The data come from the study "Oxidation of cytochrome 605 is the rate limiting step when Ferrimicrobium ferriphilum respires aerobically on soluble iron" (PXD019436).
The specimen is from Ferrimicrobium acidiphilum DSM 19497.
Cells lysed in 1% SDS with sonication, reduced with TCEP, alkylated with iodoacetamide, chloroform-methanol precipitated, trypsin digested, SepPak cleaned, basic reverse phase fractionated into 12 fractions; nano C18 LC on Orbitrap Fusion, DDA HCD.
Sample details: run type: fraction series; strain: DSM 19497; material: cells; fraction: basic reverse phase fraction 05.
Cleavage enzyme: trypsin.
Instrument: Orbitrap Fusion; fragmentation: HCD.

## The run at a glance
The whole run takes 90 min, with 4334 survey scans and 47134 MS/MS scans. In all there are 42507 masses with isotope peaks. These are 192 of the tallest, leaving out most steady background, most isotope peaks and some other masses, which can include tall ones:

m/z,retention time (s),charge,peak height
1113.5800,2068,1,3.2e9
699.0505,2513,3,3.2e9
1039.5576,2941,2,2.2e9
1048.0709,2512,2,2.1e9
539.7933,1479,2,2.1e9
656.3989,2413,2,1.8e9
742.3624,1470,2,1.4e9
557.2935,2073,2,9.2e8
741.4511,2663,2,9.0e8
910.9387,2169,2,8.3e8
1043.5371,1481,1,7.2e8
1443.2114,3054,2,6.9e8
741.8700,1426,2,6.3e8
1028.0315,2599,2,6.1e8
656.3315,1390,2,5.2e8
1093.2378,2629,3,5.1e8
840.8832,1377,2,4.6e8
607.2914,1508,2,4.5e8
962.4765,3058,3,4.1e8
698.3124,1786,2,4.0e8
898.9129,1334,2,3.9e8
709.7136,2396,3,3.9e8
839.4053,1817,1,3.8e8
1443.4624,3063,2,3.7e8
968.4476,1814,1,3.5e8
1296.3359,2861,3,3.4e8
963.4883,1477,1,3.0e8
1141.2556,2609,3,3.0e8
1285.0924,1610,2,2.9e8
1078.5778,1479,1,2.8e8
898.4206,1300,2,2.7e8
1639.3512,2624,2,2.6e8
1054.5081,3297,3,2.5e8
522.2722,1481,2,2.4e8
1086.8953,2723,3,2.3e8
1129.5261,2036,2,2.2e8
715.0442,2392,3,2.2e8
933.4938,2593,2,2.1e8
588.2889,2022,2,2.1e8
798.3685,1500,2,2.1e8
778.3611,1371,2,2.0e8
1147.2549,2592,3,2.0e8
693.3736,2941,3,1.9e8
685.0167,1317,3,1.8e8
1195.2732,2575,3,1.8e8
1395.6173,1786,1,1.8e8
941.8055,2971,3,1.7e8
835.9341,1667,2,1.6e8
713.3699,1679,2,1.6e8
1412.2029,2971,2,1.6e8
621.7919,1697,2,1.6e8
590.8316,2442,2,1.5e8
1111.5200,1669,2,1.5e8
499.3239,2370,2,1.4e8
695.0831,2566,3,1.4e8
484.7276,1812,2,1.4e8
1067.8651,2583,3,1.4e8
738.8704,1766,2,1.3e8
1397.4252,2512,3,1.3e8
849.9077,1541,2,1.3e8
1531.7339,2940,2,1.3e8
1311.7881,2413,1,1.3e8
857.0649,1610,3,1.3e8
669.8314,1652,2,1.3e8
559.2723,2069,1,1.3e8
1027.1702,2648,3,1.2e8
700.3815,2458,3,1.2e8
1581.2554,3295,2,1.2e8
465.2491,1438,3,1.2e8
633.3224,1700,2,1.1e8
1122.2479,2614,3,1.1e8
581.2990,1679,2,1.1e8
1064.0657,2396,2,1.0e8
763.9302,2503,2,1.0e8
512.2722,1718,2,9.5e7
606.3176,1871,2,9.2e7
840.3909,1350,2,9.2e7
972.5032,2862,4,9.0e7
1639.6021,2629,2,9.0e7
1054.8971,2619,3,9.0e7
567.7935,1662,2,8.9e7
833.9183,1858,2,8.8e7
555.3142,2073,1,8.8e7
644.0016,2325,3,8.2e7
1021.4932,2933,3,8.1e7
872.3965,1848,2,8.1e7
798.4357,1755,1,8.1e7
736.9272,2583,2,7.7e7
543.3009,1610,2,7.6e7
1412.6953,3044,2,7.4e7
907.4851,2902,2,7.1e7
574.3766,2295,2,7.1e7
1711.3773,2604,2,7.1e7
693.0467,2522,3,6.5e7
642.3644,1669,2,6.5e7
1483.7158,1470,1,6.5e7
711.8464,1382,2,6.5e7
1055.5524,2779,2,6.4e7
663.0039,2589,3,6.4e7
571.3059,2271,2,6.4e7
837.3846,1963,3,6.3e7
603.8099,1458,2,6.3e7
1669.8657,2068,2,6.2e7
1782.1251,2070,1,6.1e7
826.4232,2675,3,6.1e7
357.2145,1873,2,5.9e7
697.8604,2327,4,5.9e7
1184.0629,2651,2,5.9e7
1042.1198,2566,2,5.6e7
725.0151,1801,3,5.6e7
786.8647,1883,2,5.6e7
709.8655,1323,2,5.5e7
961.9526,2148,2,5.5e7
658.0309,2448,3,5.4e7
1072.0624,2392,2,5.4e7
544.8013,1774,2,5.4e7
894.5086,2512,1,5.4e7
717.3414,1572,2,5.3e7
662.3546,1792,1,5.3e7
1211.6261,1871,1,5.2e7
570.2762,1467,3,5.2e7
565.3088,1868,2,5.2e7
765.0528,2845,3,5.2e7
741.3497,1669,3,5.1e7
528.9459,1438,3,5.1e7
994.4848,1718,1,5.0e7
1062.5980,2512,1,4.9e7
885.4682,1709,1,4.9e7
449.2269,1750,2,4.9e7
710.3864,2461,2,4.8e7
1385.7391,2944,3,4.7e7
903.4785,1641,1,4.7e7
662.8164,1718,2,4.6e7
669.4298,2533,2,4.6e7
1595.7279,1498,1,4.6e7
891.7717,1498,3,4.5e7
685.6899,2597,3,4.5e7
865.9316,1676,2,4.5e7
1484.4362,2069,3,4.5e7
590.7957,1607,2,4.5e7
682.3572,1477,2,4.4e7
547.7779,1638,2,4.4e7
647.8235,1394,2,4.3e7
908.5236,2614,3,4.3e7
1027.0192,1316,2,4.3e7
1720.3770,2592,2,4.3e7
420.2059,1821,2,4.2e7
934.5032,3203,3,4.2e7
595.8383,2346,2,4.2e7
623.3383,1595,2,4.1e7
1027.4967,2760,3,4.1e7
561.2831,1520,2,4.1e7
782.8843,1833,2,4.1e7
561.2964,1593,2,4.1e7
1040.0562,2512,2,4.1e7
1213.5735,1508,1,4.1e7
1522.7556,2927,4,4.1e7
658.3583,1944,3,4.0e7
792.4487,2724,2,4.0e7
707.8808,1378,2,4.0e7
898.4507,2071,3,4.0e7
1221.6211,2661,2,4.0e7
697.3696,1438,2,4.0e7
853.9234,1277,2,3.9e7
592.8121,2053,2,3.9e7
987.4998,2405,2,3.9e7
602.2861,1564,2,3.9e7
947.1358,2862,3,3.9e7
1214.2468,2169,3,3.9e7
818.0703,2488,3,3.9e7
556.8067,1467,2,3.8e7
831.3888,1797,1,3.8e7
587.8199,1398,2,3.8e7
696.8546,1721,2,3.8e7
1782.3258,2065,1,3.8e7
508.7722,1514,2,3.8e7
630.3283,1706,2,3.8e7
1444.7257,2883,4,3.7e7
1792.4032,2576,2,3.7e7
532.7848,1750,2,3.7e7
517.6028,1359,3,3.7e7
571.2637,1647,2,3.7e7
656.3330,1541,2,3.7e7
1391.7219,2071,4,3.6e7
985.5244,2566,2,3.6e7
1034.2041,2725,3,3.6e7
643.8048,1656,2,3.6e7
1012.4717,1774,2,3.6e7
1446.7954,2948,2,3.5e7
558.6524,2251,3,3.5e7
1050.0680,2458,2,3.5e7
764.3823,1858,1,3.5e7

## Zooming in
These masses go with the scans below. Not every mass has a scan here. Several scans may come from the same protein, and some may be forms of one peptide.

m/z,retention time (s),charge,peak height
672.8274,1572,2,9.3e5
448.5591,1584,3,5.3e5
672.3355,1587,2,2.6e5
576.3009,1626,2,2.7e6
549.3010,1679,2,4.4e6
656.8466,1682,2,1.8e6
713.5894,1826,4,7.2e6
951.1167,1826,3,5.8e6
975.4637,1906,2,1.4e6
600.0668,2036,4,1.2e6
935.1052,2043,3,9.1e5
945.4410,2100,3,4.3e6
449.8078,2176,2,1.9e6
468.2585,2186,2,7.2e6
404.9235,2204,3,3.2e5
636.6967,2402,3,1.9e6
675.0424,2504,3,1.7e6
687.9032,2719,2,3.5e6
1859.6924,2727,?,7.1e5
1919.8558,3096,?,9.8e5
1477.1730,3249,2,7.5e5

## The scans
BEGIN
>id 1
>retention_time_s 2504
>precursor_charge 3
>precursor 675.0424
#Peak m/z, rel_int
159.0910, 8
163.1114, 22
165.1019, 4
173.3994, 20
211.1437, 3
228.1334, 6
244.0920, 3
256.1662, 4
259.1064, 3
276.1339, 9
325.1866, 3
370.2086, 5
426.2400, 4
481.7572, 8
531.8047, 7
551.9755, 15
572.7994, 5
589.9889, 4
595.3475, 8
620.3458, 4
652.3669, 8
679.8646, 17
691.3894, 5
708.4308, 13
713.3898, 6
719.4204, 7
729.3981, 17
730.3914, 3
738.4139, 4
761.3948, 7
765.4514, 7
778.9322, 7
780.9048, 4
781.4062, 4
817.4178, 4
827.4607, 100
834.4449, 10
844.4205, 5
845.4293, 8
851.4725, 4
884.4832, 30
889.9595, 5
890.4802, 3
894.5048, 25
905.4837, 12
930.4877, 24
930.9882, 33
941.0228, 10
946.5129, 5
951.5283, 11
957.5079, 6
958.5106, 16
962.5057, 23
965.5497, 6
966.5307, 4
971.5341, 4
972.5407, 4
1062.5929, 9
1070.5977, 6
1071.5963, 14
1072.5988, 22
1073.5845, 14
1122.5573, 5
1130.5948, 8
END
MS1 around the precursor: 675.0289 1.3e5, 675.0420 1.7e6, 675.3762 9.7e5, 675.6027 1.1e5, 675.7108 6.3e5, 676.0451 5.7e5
Top hit: AALNPVVTILVDC[Carbamidomethyl]ATRPGR
Chance of being right: 99%
Protein: Uncharacterized protein (FEAC_04950, A0A0D8FYR8)
Annotation: [(827.4607, "y15++"), (884.4832, "y16++"), (729.3981, "y13++"), (679.8646, "y12++"), (941.0228, "y17++"), (778.9322, "y14++"), (370.2086, "b4"), (572.7994, "y10++"), (256.1662, "b3"), (165.1019, "y3++"), (589.9889, "y16+++"), (817.4178, "y7"), (325.1866, "int LNP")]

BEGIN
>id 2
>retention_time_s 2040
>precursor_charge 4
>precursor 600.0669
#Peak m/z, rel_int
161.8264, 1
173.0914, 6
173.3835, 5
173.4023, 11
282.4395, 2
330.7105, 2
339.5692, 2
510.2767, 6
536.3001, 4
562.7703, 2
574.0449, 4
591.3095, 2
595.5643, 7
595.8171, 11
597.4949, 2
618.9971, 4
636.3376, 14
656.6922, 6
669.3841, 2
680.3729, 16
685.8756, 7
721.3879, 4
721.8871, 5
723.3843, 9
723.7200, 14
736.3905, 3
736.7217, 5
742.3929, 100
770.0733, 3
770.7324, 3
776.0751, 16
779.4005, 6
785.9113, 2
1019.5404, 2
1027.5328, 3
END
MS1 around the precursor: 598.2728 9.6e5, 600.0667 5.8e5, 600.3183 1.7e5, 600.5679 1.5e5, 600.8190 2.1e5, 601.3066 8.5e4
Top hit: ATGEALRQEAVAEAQ[Deamidated]REAQLVR
Chance of being right: 50%
Alternative assignments: ATGEALRQEAVAEAQREAQ[Deamidated]LVR - 45%
Localization is not certain.
Protein: ATP synthase subunit b (atpF, A0A0D8FWR0)
Annotation for the leading candidate: [(742.3929, "y20+++"), (776.0751, "y21+++"), (680.3729, "y18+++"), (723.7200, "y19+++ 13C"), (636.3376, "y11++"), (595.8171, "precursor-NH3++++"), (723.3843, "y19+++"), (685.8756, "y12++"), (595.5643, "precursor-H2O++++"), (656.6922, "y17+++"), (173.0914, "b2"), (721.8871, "y13++ 13C"), (536.3001, "y9++"), (721.3879, "y13++"), (618.9971, "y16+++"), (785.9113, "y14++")]

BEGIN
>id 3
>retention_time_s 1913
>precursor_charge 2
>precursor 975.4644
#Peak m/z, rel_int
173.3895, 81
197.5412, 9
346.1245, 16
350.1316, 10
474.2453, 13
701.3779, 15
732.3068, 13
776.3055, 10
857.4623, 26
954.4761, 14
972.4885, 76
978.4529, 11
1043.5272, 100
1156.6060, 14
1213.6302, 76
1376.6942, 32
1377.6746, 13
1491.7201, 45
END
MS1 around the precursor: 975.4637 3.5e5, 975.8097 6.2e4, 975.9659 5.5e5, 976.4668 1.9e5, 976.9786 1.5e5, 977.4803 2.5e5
Top hit: no peptide assigned

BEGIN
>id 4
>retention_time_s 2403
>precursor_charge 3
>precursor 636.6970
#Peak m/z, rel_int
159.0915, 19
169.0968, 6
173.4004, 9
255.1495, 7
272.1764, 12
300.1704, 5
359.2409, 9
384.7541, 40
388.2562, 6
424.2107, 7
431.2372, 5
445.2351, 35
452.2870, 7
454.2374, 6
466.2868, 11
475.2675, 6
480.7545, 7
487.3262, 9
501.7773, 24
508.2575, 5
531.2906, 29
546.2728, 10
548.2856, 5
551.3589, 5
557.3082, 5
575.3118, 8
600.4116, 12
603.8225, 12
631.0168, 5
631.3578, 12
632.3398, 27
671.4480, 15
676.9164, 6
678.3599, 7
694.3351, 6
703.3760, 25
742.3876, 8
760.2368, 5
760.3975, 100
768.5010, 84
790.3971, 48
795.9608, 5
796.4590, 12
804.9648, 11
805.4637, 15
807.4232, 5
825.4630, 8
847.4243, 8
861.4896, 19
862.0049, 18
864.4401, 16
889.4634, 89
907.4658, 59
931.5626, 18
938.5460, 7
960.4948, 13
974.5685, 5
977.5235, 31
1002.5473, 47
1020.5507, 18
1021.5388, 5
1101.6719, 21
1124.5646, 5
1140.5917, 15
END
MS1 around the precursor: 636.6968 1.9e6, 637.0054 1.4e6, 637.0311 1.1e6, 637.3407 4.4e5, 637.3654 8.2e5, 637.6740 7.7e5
Top hit: WLEQHLGIYPALVAVAK
Chance of being right: 99%
Protein: N-acyltransferase YncA (yncA, A0A0D8FWP6)
Annotation: [(768.5010, "y8"), (790.3971, "b6-NH3"), (384.7541, "y8++"), (977.5235, "b8"), (1101.6719, "y11"), (159.0915, "immonium W"), (931.5626, "y9"), (864.4401, "b7"), (805.4637, "y15++ 13C"), (671.4480, "y7"), (1140.5917, "b9"), (960.4948, "b8-NH3"), (600.4116, "y6"), (272.1764, "a2"), (466.2868, "y9++"), (804.9648, "y15++"), (487.3262, "y5"), (452.2870, "int PALVA"), (480.7545, "b8-NH3++"), (424.2107, "b7-NH3++"), (388.2562, "y4"), (169.0968, "int PA"), (694.3351, "b5"), (795.9608, "y15-H2O++"), (508.2575, "int LEQH"), (551.3589, "int PALVAV"), (631.0168, "precursor-NH3+++"), (300.1704, "b2"), (807.4232, "b6")]

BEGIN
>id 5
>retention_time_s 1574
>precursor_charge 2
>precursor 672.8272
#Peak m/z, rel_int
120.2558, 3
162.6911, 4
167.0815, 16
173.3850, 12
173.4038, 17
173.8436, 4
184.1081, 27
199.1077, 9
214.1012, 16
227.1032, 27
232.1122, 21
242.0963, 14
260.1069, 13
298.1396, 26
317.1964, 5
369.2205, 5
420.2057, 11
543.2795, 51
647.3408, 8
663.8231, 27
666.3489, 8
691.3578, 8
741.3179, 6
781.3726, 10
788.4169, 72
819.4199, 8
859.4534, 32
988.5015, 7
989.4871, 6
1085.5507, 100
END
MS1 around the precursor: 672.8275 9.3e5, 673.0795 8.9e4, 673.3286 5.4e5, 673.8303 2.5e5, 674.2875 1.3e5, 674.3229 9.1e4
Top hit: QMPEAPSLAN[Deamidated]SAK
Chance of being right: 90%
Protein: Formiminotransferase-cyclodeaminase (FEAC_16140, A0A0D8FTS9)
Annotation: [(1085.5507, "y11"), (788.4169, "y8"), (543.2795, "y11++"), (859.4534, "y9"), (663.8231, "precursor-H2O++"), (227.1032, "int PE"), (298.1396, "int PEA"), (232.1122, "a2"), (242.0963, "b2-H2O"), (260.1069, "b2"), (420.2057, "y4"), (199.1077, "int PE-CO"), (691.3578, "y7"), (988.5015, "y10"), (741.3179, "b7")]

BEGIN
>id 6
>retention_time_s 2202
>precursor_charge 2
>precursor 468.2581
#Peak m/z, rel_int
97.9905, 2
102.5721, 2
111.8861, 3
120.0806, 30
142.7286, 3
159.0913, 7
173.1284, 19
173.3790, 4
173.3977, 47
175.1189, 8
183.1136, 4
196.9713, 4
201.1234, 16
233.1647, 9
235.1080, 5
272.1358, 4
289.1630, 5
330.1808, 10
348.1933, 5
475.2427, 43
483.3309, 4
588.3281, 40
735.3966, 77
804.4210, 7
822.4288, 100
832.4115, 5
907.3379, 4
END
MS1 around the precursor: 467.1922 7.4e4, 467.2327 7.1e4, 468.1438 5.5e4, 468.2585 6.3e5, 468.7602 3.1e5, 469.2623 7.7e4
Top hit: ISFLWNR
Chance of being right: 99%
Protein: Thioredoxin reductase (trxB, A0A0D8FW26)
Annotation: [(822.4288, "y6"), (735.3966, "y5"), (475.2427, "y3"), (588.3281, "y4"), (120.0806, "immonium F"), (173.1284, "a2"), (201.1234, "b2"), (330.1808, "b3-H2O"), (175.1189, "y1"), (804.4210, "y6-H2O"), (159.0913, "immonium W"), (289.1630, "y2"), (348.1933, "b3"), (235.1080, "int SF"), (183.1136, "b2-H2O"), (272.1358, "y2-NH3")]

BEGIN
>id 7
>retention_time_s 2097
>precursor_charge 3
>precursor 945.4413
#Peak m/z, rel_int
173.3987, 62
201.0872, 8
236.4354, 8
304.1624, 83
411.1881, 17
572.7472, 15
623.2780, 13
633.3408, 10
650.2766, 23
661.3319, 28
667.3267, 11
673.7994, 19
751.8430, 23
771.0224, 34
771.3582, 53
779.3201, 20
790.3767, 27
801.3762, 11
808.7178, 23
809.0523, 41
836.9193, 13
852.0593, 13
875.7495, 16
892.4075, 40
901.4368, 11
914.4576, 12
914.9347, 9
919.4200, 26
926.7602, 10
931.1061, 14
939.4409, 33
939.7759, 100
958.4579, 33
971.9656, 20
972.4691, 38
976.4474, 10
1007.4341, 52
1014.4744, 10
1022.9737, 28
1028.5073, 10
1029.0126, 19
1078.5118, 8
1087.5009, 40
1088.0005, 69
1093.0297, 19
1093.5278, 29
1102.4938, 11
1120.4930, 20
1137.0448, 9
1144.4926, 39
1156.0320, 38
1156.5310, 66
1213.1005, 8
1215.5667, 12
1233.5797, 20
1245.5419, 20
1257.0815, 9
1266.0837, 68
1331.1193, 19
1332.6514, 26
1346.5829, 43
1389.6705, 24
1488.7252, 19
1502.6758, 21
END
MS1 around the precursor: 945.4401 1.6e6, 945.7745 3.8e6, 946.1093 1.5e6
Top hit: [Gln->pyro-Glu]-QVAELHEEGGSLVGVTTHDLESGSDER
Chance of being right: 99%
Protein: Thioredoxin reductase (trxB, A0A0D8FW26)
Annotation: [(939.7759, "precursor-NH3+++"), (304.1624, "y2"), (1088.0005, "y21++ 13C"), (1266.0837, "b25++"), (1156.5310, "b23-NH3++"), (1007.4341, "y9"), (1346.5829, "y12"), (1087.5009, "y21++"), (892.4075, "y8"), (1144.4926, "y10"), (1156.0320, "y22++"), (972.4691, "b19++ 13C"), (939.4409, "precursor-H2O+++"), (958.4579, "y19++"), (1093.5278, "b21++ 13C"), (661.3319, "b6"), (1022.9737, "y20++"), (790.3767, "b7"), (1332.6514, "b13"), (919.4200, "b8"), (1389.6705, "b14"), (650.2766, "y6"), (751.8430, "y14++"), (1502.6758, "y14"), (971.9656, "b19++"), (1120.4930, "b11"), (1245.5419, "y11"), (779.3201, "y7"), (1233.5797, "b12"), (1093.0297, "b21++"), (1488.7252, "b15"), (673.7994, "y12++"), (1029.0126, "b20++ 13C"), (411.1881, "b4"), (572.7472, "y10++"), (623.2780, "y11++"), (836.9193, "b17-H2O++"), (914.4576, "b18++"), (1215.5667, "b12-H2O"), (801.3762, "y15++"), (1102.4938, "b11-H2O"), (901.4368, "y17++"), (1014.4744, "y20-NH3++"), (1028.5073, "b20++"), (976.4474, "b9"), (633.3408, "a6"), (1257.0815, "b25-H2O++"), (201.0872, "int AE")]

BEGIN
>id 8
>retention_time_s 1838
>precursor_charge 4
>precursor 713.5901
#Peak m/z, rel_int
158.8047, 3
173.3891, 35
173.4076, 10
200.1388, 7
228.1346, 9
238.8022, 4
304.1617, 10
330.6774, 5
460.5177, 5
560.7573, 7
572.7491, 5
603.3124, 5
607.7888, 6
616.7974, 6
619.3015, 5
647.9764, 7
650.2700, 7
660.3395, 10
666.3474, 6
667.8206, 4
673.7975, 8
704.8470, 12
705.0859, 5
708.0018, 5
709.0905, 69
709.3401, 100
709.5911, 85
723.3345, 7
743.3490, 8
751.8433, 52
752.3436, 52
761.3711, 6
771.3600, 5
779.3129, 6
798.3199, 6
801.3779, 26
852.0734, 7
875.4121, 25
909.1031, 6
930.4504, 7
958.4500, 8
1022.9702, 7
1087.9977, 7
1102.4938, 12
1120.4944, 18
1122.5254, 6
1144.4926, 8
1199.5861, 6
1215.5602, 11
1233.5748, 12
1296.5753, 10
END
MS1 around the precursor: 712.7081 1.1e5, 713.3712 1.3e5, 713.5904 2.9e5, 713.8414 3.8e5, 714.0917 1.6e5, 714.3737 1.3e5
Against scan 7, this peptide measures about 17.03 Da heavier. The peaks in common include that scan's y7, y10, y10++, y12++, y14++, y15++, y19++ and y20++.
Top hit: QVAELHEEGGSLVGVTTHDLESGSDER
Chance of being right: 90%
Protein: Thioredoxin reductase (trxB, A0A0D8FW26)
Annotation: [(709.3401, "precursor-NH3++++"), (709.5911, "precursor-NH3++++ 13C"), (709.0905, "precursor-H2O++++"), (752.3436, "y14++ 13C"), (751.8433, "y14++"), (801.3779, "y15++"), (875.4121, "y25+++"), (1120.4944, "b11-NH3"), (1233.5748, "b12-NH3"), (304.1617, "y2"), (660.3395, "b6-H2O"), (228.1346, "b2"), (958.4500, "y19++"), (1144.4926, "y10"), (673.7975, "y12++"), (723.3345, "y13++"), (650.2700, "y6"), (560.7573, "b11-NH3++"), (200.1388, "a2"), (1022.9702, "y20++"), (779.3129, "y7"), (616.7974, "b12-H2O++"), (330.6774, "b6-H2O++"), (572.7491, "y10++")]

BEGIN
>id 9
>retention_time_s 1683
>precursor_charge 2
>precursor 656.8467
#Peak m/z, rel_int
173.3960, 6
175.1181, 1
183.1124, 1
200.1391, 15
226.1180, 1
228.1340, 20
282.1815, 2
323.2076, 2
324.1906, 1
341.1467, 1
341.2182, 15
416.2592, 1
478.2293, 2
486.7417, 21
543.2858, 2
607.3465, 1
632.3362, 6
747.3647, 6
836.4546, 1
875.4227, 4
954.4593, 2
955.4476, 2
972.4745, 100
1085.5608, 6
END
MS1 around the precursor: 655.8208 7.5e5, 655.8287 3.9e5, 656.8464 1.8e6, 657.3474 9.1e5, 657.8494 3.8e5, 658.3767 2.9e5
Top hit: NLIPQDSEQLR
Chance of being right: 99%
Protein: N-acyltransferase YncA (yncA, A0A0D8FWP6)
Annotation: [(972.4745, "y8"), (486.7417, "y8++"), (228.1340, "b2"), (200.1391, "a2"), (341.2182, "b3"), (632.3362, "y5"), (1085.5608, "y9"), (747.3647, "y6"), (875.4227, "y7"), (543.2858, "y9++"), (478.2293, "y8-NH3++"), (323.2076, "b3-H2O"), (955.4476, "y8-NH3"), (954.4593, "y8-H2O"), (341.1467, "int PQD"), (324.1906, "b3-NH3"), (175.1181, "y1"), (226.1180, "int PQ"), (416.2592, "y3")]

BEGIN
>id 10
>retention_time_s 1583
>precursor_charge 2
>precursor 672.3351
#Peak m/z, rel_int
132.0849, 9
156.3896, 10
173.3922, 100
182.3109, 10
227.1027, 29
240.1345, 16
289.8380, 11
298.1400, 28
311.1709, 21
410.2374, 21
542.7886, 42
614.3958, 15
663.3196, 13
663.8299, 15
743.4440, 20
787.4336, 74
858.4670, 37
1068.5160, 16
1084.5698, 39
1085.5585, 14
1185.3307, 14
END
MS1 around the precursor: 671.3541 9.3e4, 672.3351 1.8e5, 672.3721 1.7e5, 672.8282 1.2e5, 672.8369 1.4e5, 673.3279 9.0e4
Compared with scan 5, this peptide measures about 0.98 Da lighter. Moved by the same mass, divided by the ion's charge: that scan's y8 to 787.4336, y9 to 858.4670, y11 to 1084.5698, y11++ to 542.7886.
Top hit: QMPEAPSLANSAK
Chance of being right: 90%
Protein: Formiminotransferase-cyclodeaminase (FEAC_16140, A0A0D8FTS9)
Annotation: [(787.4336, "y8"), (542.7886, "y11++"), (1084.5698, "y11"), (858.4670, "y9"), (298.1400, "int PEA"), (663.8299, "precursor-NH3++"), (663.3196, "precursor-H2O++")]

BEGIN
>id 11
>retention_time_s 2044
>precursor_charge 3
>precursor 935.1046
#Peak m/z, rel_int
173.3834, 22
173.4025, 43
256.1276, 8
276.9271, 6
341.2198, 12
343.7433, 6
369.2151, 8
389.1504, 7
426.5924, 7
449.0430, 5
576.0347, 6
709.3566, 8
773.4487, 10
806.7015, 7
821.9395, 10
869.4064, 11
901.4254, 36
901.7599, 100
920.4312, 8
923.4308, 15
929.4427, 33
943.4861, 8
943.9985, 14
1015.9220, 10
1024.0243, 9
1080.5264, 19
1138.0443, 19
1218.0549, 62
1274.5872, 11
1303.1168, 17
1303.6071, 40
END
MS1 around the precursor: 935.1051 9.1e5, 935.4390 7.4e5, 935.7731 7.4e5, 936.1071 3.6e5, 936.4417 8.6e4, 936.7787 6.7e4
Top hit: TPGIC[Carbamidomethyl]DNC[Carbamidomethyl]GGELIQREDDTEAAILR
Chance of being right: 90%
Protein: Adenylate kinase (adk, A0A0D8FWU5)
Annotation: [(901.7599, "y24+++ 13C"), (1218.0549, "y21++"), (901.4254, "y24+++"), (929.4427, "precursor-NH3+++"), (1138.0443, "y20++"), (1080.5264, "y19++"), (1303.1168, "y23++"), (341.2198, "a4"), (1274.5872, "y22++"), (1015.9220, "b18++"), (773.4487, "y7"), (821.9395, "y14++"), (369.2151, "b4"), (256.1276, "b3"), (943.4861, "y17++"), (389.1504, "int IC[Carbamidomethyl]D")]

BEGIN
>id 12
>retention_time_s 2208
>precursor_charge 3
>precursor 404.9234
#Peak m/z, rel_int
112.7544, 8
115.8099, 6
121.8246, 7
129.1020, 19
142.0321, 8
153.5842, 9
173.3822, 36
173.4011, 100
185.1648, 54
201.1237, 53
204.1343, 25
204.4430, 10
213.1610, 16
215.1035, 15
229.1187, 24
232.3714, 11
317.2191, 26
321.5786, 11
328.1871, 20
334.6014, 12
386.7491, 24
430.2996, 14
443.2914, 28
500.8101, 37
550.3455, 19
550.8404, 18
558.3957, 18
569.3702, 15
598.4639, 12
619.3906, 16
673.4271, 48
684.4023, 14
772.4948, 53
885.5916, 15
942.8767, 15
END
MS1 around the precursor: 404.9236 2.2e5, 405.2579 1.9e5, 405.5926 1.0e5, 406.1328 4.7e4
Top hit: LVDLVDKIIGK
Chance of being right: 99%
Protein: Flippase-like domain-containing protein (FEAC_13760, A0A0D8FVA0)
Annotation: [(185.1648, "a2"), (201.1237, "int DL-CO"), (772.4948, "y7"), (673.4271, "y6"), (500.8101, "y9++"), (443.2914, "y8++"), (317.2191, "y3"), (204.1343, "y2"), (386.7491, "y7++"), (229.1187, "int DL"), (328.1871, "b3"), (550.3455, "y10++"), (129.1020, "y1-H2O"), (558.3957, "y5"), (213.1610, "b2"), (885.5916, "y8"), (215.1035, "int VD"), (430.2996, "y4")]

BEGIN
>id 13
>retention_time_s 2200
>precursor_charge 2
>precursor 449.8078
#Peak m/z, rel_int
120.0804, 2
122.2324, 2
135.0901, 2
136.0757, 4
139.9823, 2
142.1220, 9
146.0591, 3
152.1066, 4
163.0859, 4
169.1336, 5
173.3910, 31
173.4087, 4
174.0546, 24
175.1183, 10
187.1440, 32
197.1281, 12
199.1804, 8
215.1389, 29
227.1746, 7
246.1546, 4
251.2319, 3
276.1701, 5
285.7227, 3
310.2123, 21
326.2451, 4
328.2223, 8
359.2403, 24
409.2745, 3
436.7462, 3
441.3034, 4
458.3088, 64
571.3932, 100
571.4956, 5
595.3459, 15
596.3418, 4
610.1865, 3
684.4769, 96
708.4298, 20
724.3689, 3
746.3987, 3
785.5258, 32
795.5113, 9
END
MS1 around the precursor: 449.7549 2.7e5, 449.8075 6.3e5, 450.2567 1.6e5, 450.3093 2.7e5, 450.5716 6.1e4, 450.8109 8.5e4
Top hit: LTILVLAR
Chance of being right: 99%
Protein: Tail assembly chaperone (FEAC_09140, A0A0D8FY62)
Annotation: [(571.3932, "y5"), (684.4769, "y6"), (458.3088, "y4"), (187.1440, "a2"), (785.5258, "y7"), (215.1389, "b2"), (359.2403, "y3"), (310.2123, "b3-H2O"), (197.1281, "b2-H2O"), (175.1183, "y1"), (199.1804, "int IL-CO"), (328.2223, "b3"), (227.1746, "int IL"), (441.3034, "b4"), (246.1546, "y2"), (326.2451, "int ILV")]

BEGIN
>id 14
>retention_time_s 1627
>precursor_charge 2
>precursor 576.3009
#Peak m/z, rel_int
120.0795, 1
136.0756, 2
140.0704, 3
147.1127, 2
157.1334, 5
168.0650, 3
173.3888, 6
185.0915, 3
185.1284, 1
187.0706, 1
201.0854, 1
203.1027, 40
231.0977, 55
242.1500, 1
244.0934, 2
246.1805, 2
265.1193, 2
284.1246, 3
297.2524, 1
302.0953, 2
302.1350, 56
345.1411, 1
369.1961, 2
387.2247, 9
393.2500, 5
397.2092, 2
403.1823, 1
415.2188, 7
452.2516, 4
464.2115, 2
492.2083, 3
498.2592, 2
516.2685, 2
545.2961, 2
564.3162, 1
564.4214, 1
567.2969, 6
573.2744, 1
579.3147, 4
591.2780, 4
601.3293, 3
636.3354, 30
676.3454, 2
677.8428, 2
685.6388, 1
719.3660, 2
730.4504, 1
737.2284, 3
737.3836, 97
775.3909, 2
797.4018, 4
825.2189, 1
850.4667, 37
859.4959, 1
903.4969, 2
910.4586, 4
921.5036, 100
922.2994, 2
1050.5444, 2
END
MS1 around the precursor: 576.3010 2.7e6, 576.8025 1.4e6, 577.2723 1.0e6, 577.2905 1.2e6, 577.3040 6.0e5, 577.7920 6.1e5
Top hit: TEAITGGEFVK
Chance of being right: 99%
Protein: L-cysteine:1D-myo-inositol 2-amino-2-deoxy-alpha-D-glucopyranoside ligase (mshC, A0A0D8FY50)
Annotation: [(921.5036, "y9"), (737.3836, "y7"), (302.1350, "b3"), (231.0977, "b2"), (203.1027, "a2"), (850.4667, "y8"), (636.3354, "y6"), (387.2247, "a4"), (415.2188, "b4"), (567.2969, "precursor-H2O++"), (157.1334, "int AI-CO"), (393.2500, "y3"), (452.2516, "y9-H2O++"), (579.3147, "y5"), (284.1246, "b3-H2O"), (147.1127, "y1"), (498.2592, "b5-H2O"), (516.2685, "b5"), (369.1961, "y7++"), (246.1805, "y2"), (244.0934, "int GGE"), (719.3660, "y7-H2O"), (397.2092, "b4-H2O"), (1050.5444, "y10"), (903.4969, "y9-H2O"), (185.1284, "int AI"), (187.0706, "int GE"), (201.0854, "int EA"), (345.1411, "int TGGE"), (120.0795, "immonium F")]

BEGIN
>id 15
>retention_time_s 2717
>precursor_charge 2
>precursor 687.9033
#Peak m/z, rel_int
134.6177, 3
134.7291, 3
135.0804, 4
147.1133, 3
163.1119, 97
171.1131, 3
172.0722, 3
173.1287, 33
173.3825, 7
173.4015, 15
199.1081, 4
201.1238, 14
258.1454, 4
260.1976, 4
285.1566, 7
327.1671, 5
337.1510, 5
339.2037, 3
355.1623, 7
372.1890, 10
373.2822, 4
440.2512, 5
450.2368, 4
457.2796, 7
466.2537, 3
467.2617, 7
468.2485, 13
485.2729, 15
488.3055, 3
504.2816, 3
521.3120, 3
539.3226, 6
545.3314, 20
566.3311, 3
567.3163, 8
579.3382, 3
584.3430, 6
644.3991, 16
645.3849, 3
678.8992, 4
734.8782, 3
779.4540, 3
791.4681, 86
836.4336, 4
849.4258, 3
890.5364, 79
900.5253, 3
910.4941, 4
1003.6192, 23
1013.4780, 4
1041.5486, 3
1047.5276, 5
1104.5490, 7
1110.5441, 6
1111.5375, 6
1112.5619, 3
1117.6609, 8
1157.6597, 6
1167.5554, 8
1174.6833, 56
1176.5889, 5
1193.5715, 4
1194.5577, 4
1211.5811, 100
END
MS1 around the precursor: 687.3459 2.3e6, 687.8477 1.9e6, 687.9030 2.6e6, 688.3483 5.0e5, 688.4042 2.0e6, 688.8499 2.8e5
Top hit: SLGNLVFVGDLLK
Chance of being right: 99%
Protein: L-cysteine:1D-myo-inositol 2-amino-2-deoxy-alpha-D-glucopyranoside ligase (mshC, A0A0D8FY50)
Annotation: [(791.4681, "y7"), (890.5364, "y8"), (1174.6833, "y11"), (173.1287, "a2"), (1003.6192, "y9"), (545.3314, "y5"), (644.3991, "y6"), (485.2729, "b5"), (201.1238, "b2"), (468.2485, "b5-NH3"), (372.1890, "b4"), (1117.6609, "y10"), (567.3163, "b6-NH3"), (457.2796, "a5"), (285.1566, "int LGN"), (467.2617, "b5-H2O"), (355.1623, "b4-NH3"), (1157.6597, "y11-NH3"), (584.3430, "b6"), (678.8992, "precursor-H2O++"), (258.1454, "b3"), (260.1976, "y2"), (373.2822, "y3"), (579.3382, "y11-NH3++"), (171.1131, "int LG"), (488.3055, "y4"), (172.0722, "int GN"), (566.3311, "b6-H2O"), (147.1133, "y1")]

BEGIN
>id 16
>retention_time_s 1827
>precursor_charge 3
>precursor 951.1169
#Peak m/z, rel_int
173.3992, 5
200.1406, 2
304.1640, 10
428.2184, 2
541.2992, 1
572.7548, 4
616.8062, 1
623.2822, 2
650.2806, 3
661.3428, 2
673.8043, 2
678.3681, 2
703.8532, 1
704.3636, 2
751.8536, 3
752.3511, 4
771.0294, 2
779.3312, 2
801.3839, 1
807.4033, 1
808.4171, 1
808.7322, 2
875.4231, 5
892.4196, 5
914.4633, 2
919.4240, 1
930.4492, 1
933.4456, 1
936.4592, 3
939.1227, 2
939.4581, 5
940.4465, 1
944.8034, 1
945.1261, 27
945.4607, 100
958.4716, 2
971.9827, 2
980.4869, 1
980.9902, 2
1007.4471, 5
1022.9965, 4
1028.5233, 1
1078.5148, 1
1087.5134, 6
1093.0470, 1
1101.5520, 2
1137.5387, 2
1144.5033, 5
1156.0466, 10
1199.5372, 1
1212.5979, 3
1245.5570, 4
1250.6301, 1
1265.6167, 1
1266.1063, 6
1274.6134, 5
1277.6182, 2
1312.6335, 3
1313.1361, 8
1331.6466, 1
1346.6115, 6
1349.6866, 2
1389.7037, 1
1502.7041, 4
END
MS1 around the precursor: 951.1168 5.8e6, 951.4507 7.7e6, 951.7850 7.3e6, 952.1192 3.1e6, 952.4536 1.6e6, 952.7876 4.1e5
Same neutral mass as scan 8, at another charge and at about the same time. Shared peaks include that scan's y7, y10, y10++, y12++, y14++, y15++, y19++ and y25+++.
Top hit: QVAELHEEGGSLVGVTTHDLESGSDER
Chance of being right: 99%
Protein: Thioredoxin reductase (trxB, A0A0D8FW26)
Annotation: [(945.4607, "precursor-NH3+++"), (945.1261, "precursor-H2O+++"), (1156.0466, "y22++"), (304.1640, "y2"), (1313.1361, "y25++ 13C"), (1087.5134, "y21++"), (1266.1063, "b25-NH3++"), (1346.6115, "y12"), (875.4231, "y25+++"), (1144.5033, "y10"), (892.4196, "y17-H2O++"), (1007.4471, "y9"), (1274.6134, "b25++"), (572.7548, "y10++"), (752.3511, "y14++ 13C"), (1245.5570, "y11"), (1502.7041, "y14"), (1022.9965, "y20++"), (751.8536, "y14++"), (936.4592, "b8"), (1212.5979, "y23++"), (1312.6335, "y25++"), (650.2806, "y6"), (958.4716, "y19++"), (971.9827, "b19-NH3++"), (623.2822, "y11++"), (678.3681, "b6"), (779.3312, "y7"), (673.8043, "y12++"), (1349.6866, "b13"), (980.9902, "b19++ 13C"), (200.1406, "a2"), (428.2184, "b4"), (661.3428, "b6-NH3"), (1101.5520, "b21++"), (914.4633, "b18-NH3++"), (1137.5387, "b11"), (1093.0470, "b21-NH3++"), (980.4869, "b19++"), (801.3839, "y15++"), (1028.5233, "b20-NH3++"), (807.4033, "b7"), (616.8062, "b12-H2O++"), (1265.6167, "b25-H2O++"), (703.8532, "b14++"), (919.4240, "b8-NH3"), (541.2992, "b5"), (1389.7037, "b14-NH3"), (1250.6301, "b12"), (1078.5148, "y21-H2O++")]

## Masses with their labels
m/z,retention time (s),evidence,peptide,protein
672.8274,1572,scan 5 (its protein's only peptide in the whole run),QMPEAPSLAN[Deamidated]SAK,Formiminotransferase-cyclodeaminase (A0A0D8FTS9) (rests on one peptide)
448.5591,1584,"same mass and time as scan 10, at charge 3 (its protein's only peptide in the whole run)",QMPEAPSLANSAK,Formiminotransferase-cyclodeaminase (A0A0D8FTS9) (rests on one peptide)
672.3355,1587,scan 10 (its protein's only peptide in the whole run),QMPEAPSLANSAK,Formiminotransferase-cyclodeaminase (A0A0D8FTS9) (rests on one peptide)
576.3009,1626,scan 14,TEAITGGEFVK,mshC
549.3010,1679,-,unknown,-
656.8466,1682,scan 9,NLIPQDSEQLR,yncA
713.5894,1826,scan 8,QVAELHEEGGSLVGVTTHDLESGSDER,trxB
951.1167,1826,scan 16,QVAELHEEGGSLVGVTTHDLESGSDER,trxB
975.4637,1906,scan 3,unknown,-
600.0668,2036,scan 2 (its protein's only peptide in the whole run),ATGEALRQEAVAEAQ[Deamidated]REAQLVR (site uncertain),atpF (rests on one peptide)
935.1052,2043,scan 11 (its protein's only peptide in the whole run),TPGIC[Carbamidomethyl]DNC[Carbamidomethyl]GGELIQREDDTEAAILR,adk (rests on one peptide)
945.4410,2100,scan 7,[Gln->pyro-Glu]-QVAELHEEGGSLVGVTTHDLESGSDER,trxB
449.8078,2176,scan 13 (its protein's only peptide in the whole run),LTILVLAR,Tail assembly chaperone (A0A0D8FY62) (rests on one peptide)
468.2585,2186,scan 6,ISFLWNR,trxB
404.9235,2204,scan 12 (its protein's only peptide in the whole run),LVDLVDKIIGK,Flippase-like domain-containing protein (A0A0D8FVA0) (rests on one peptide)
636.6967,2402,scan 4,WLEQHLGIYPALVAVAK,yncA
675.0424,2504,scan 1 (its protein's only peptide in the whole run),AALNPVVTILVDC[Carbamidomethyl]ATRPGR,Uncharacterized protein (A0A0D8FYR8) (rests on one peptide)
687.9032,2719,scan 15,SLGNLVFVGDLLK,mshC
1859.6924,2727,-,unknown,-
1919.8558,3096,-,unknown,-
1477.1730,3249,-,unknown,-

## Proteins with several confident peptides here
- Scans 4 and 9: 2 peptides of N-acyltransferase YncA (yncA, A0A0D8FWP6). These scans cover residues 14-24 and 51-67 of its 171 residues.
- Scans 6, 7, 8 and 16: 2 peptides of Thioredoxin reductase (trxB, A0A0D8FW26). These scans cover residues 206-239 of its 321 residues.
- Scans 14 and 15: 2 peptides of L-cysteine:1D-myo-inositol 2-amino-2-deoxy-alpha-D-glucopyranoside ligase (mshC, A0A0D8FY50). These scans cover residues 242-252 and 270-282 of its 373 residues.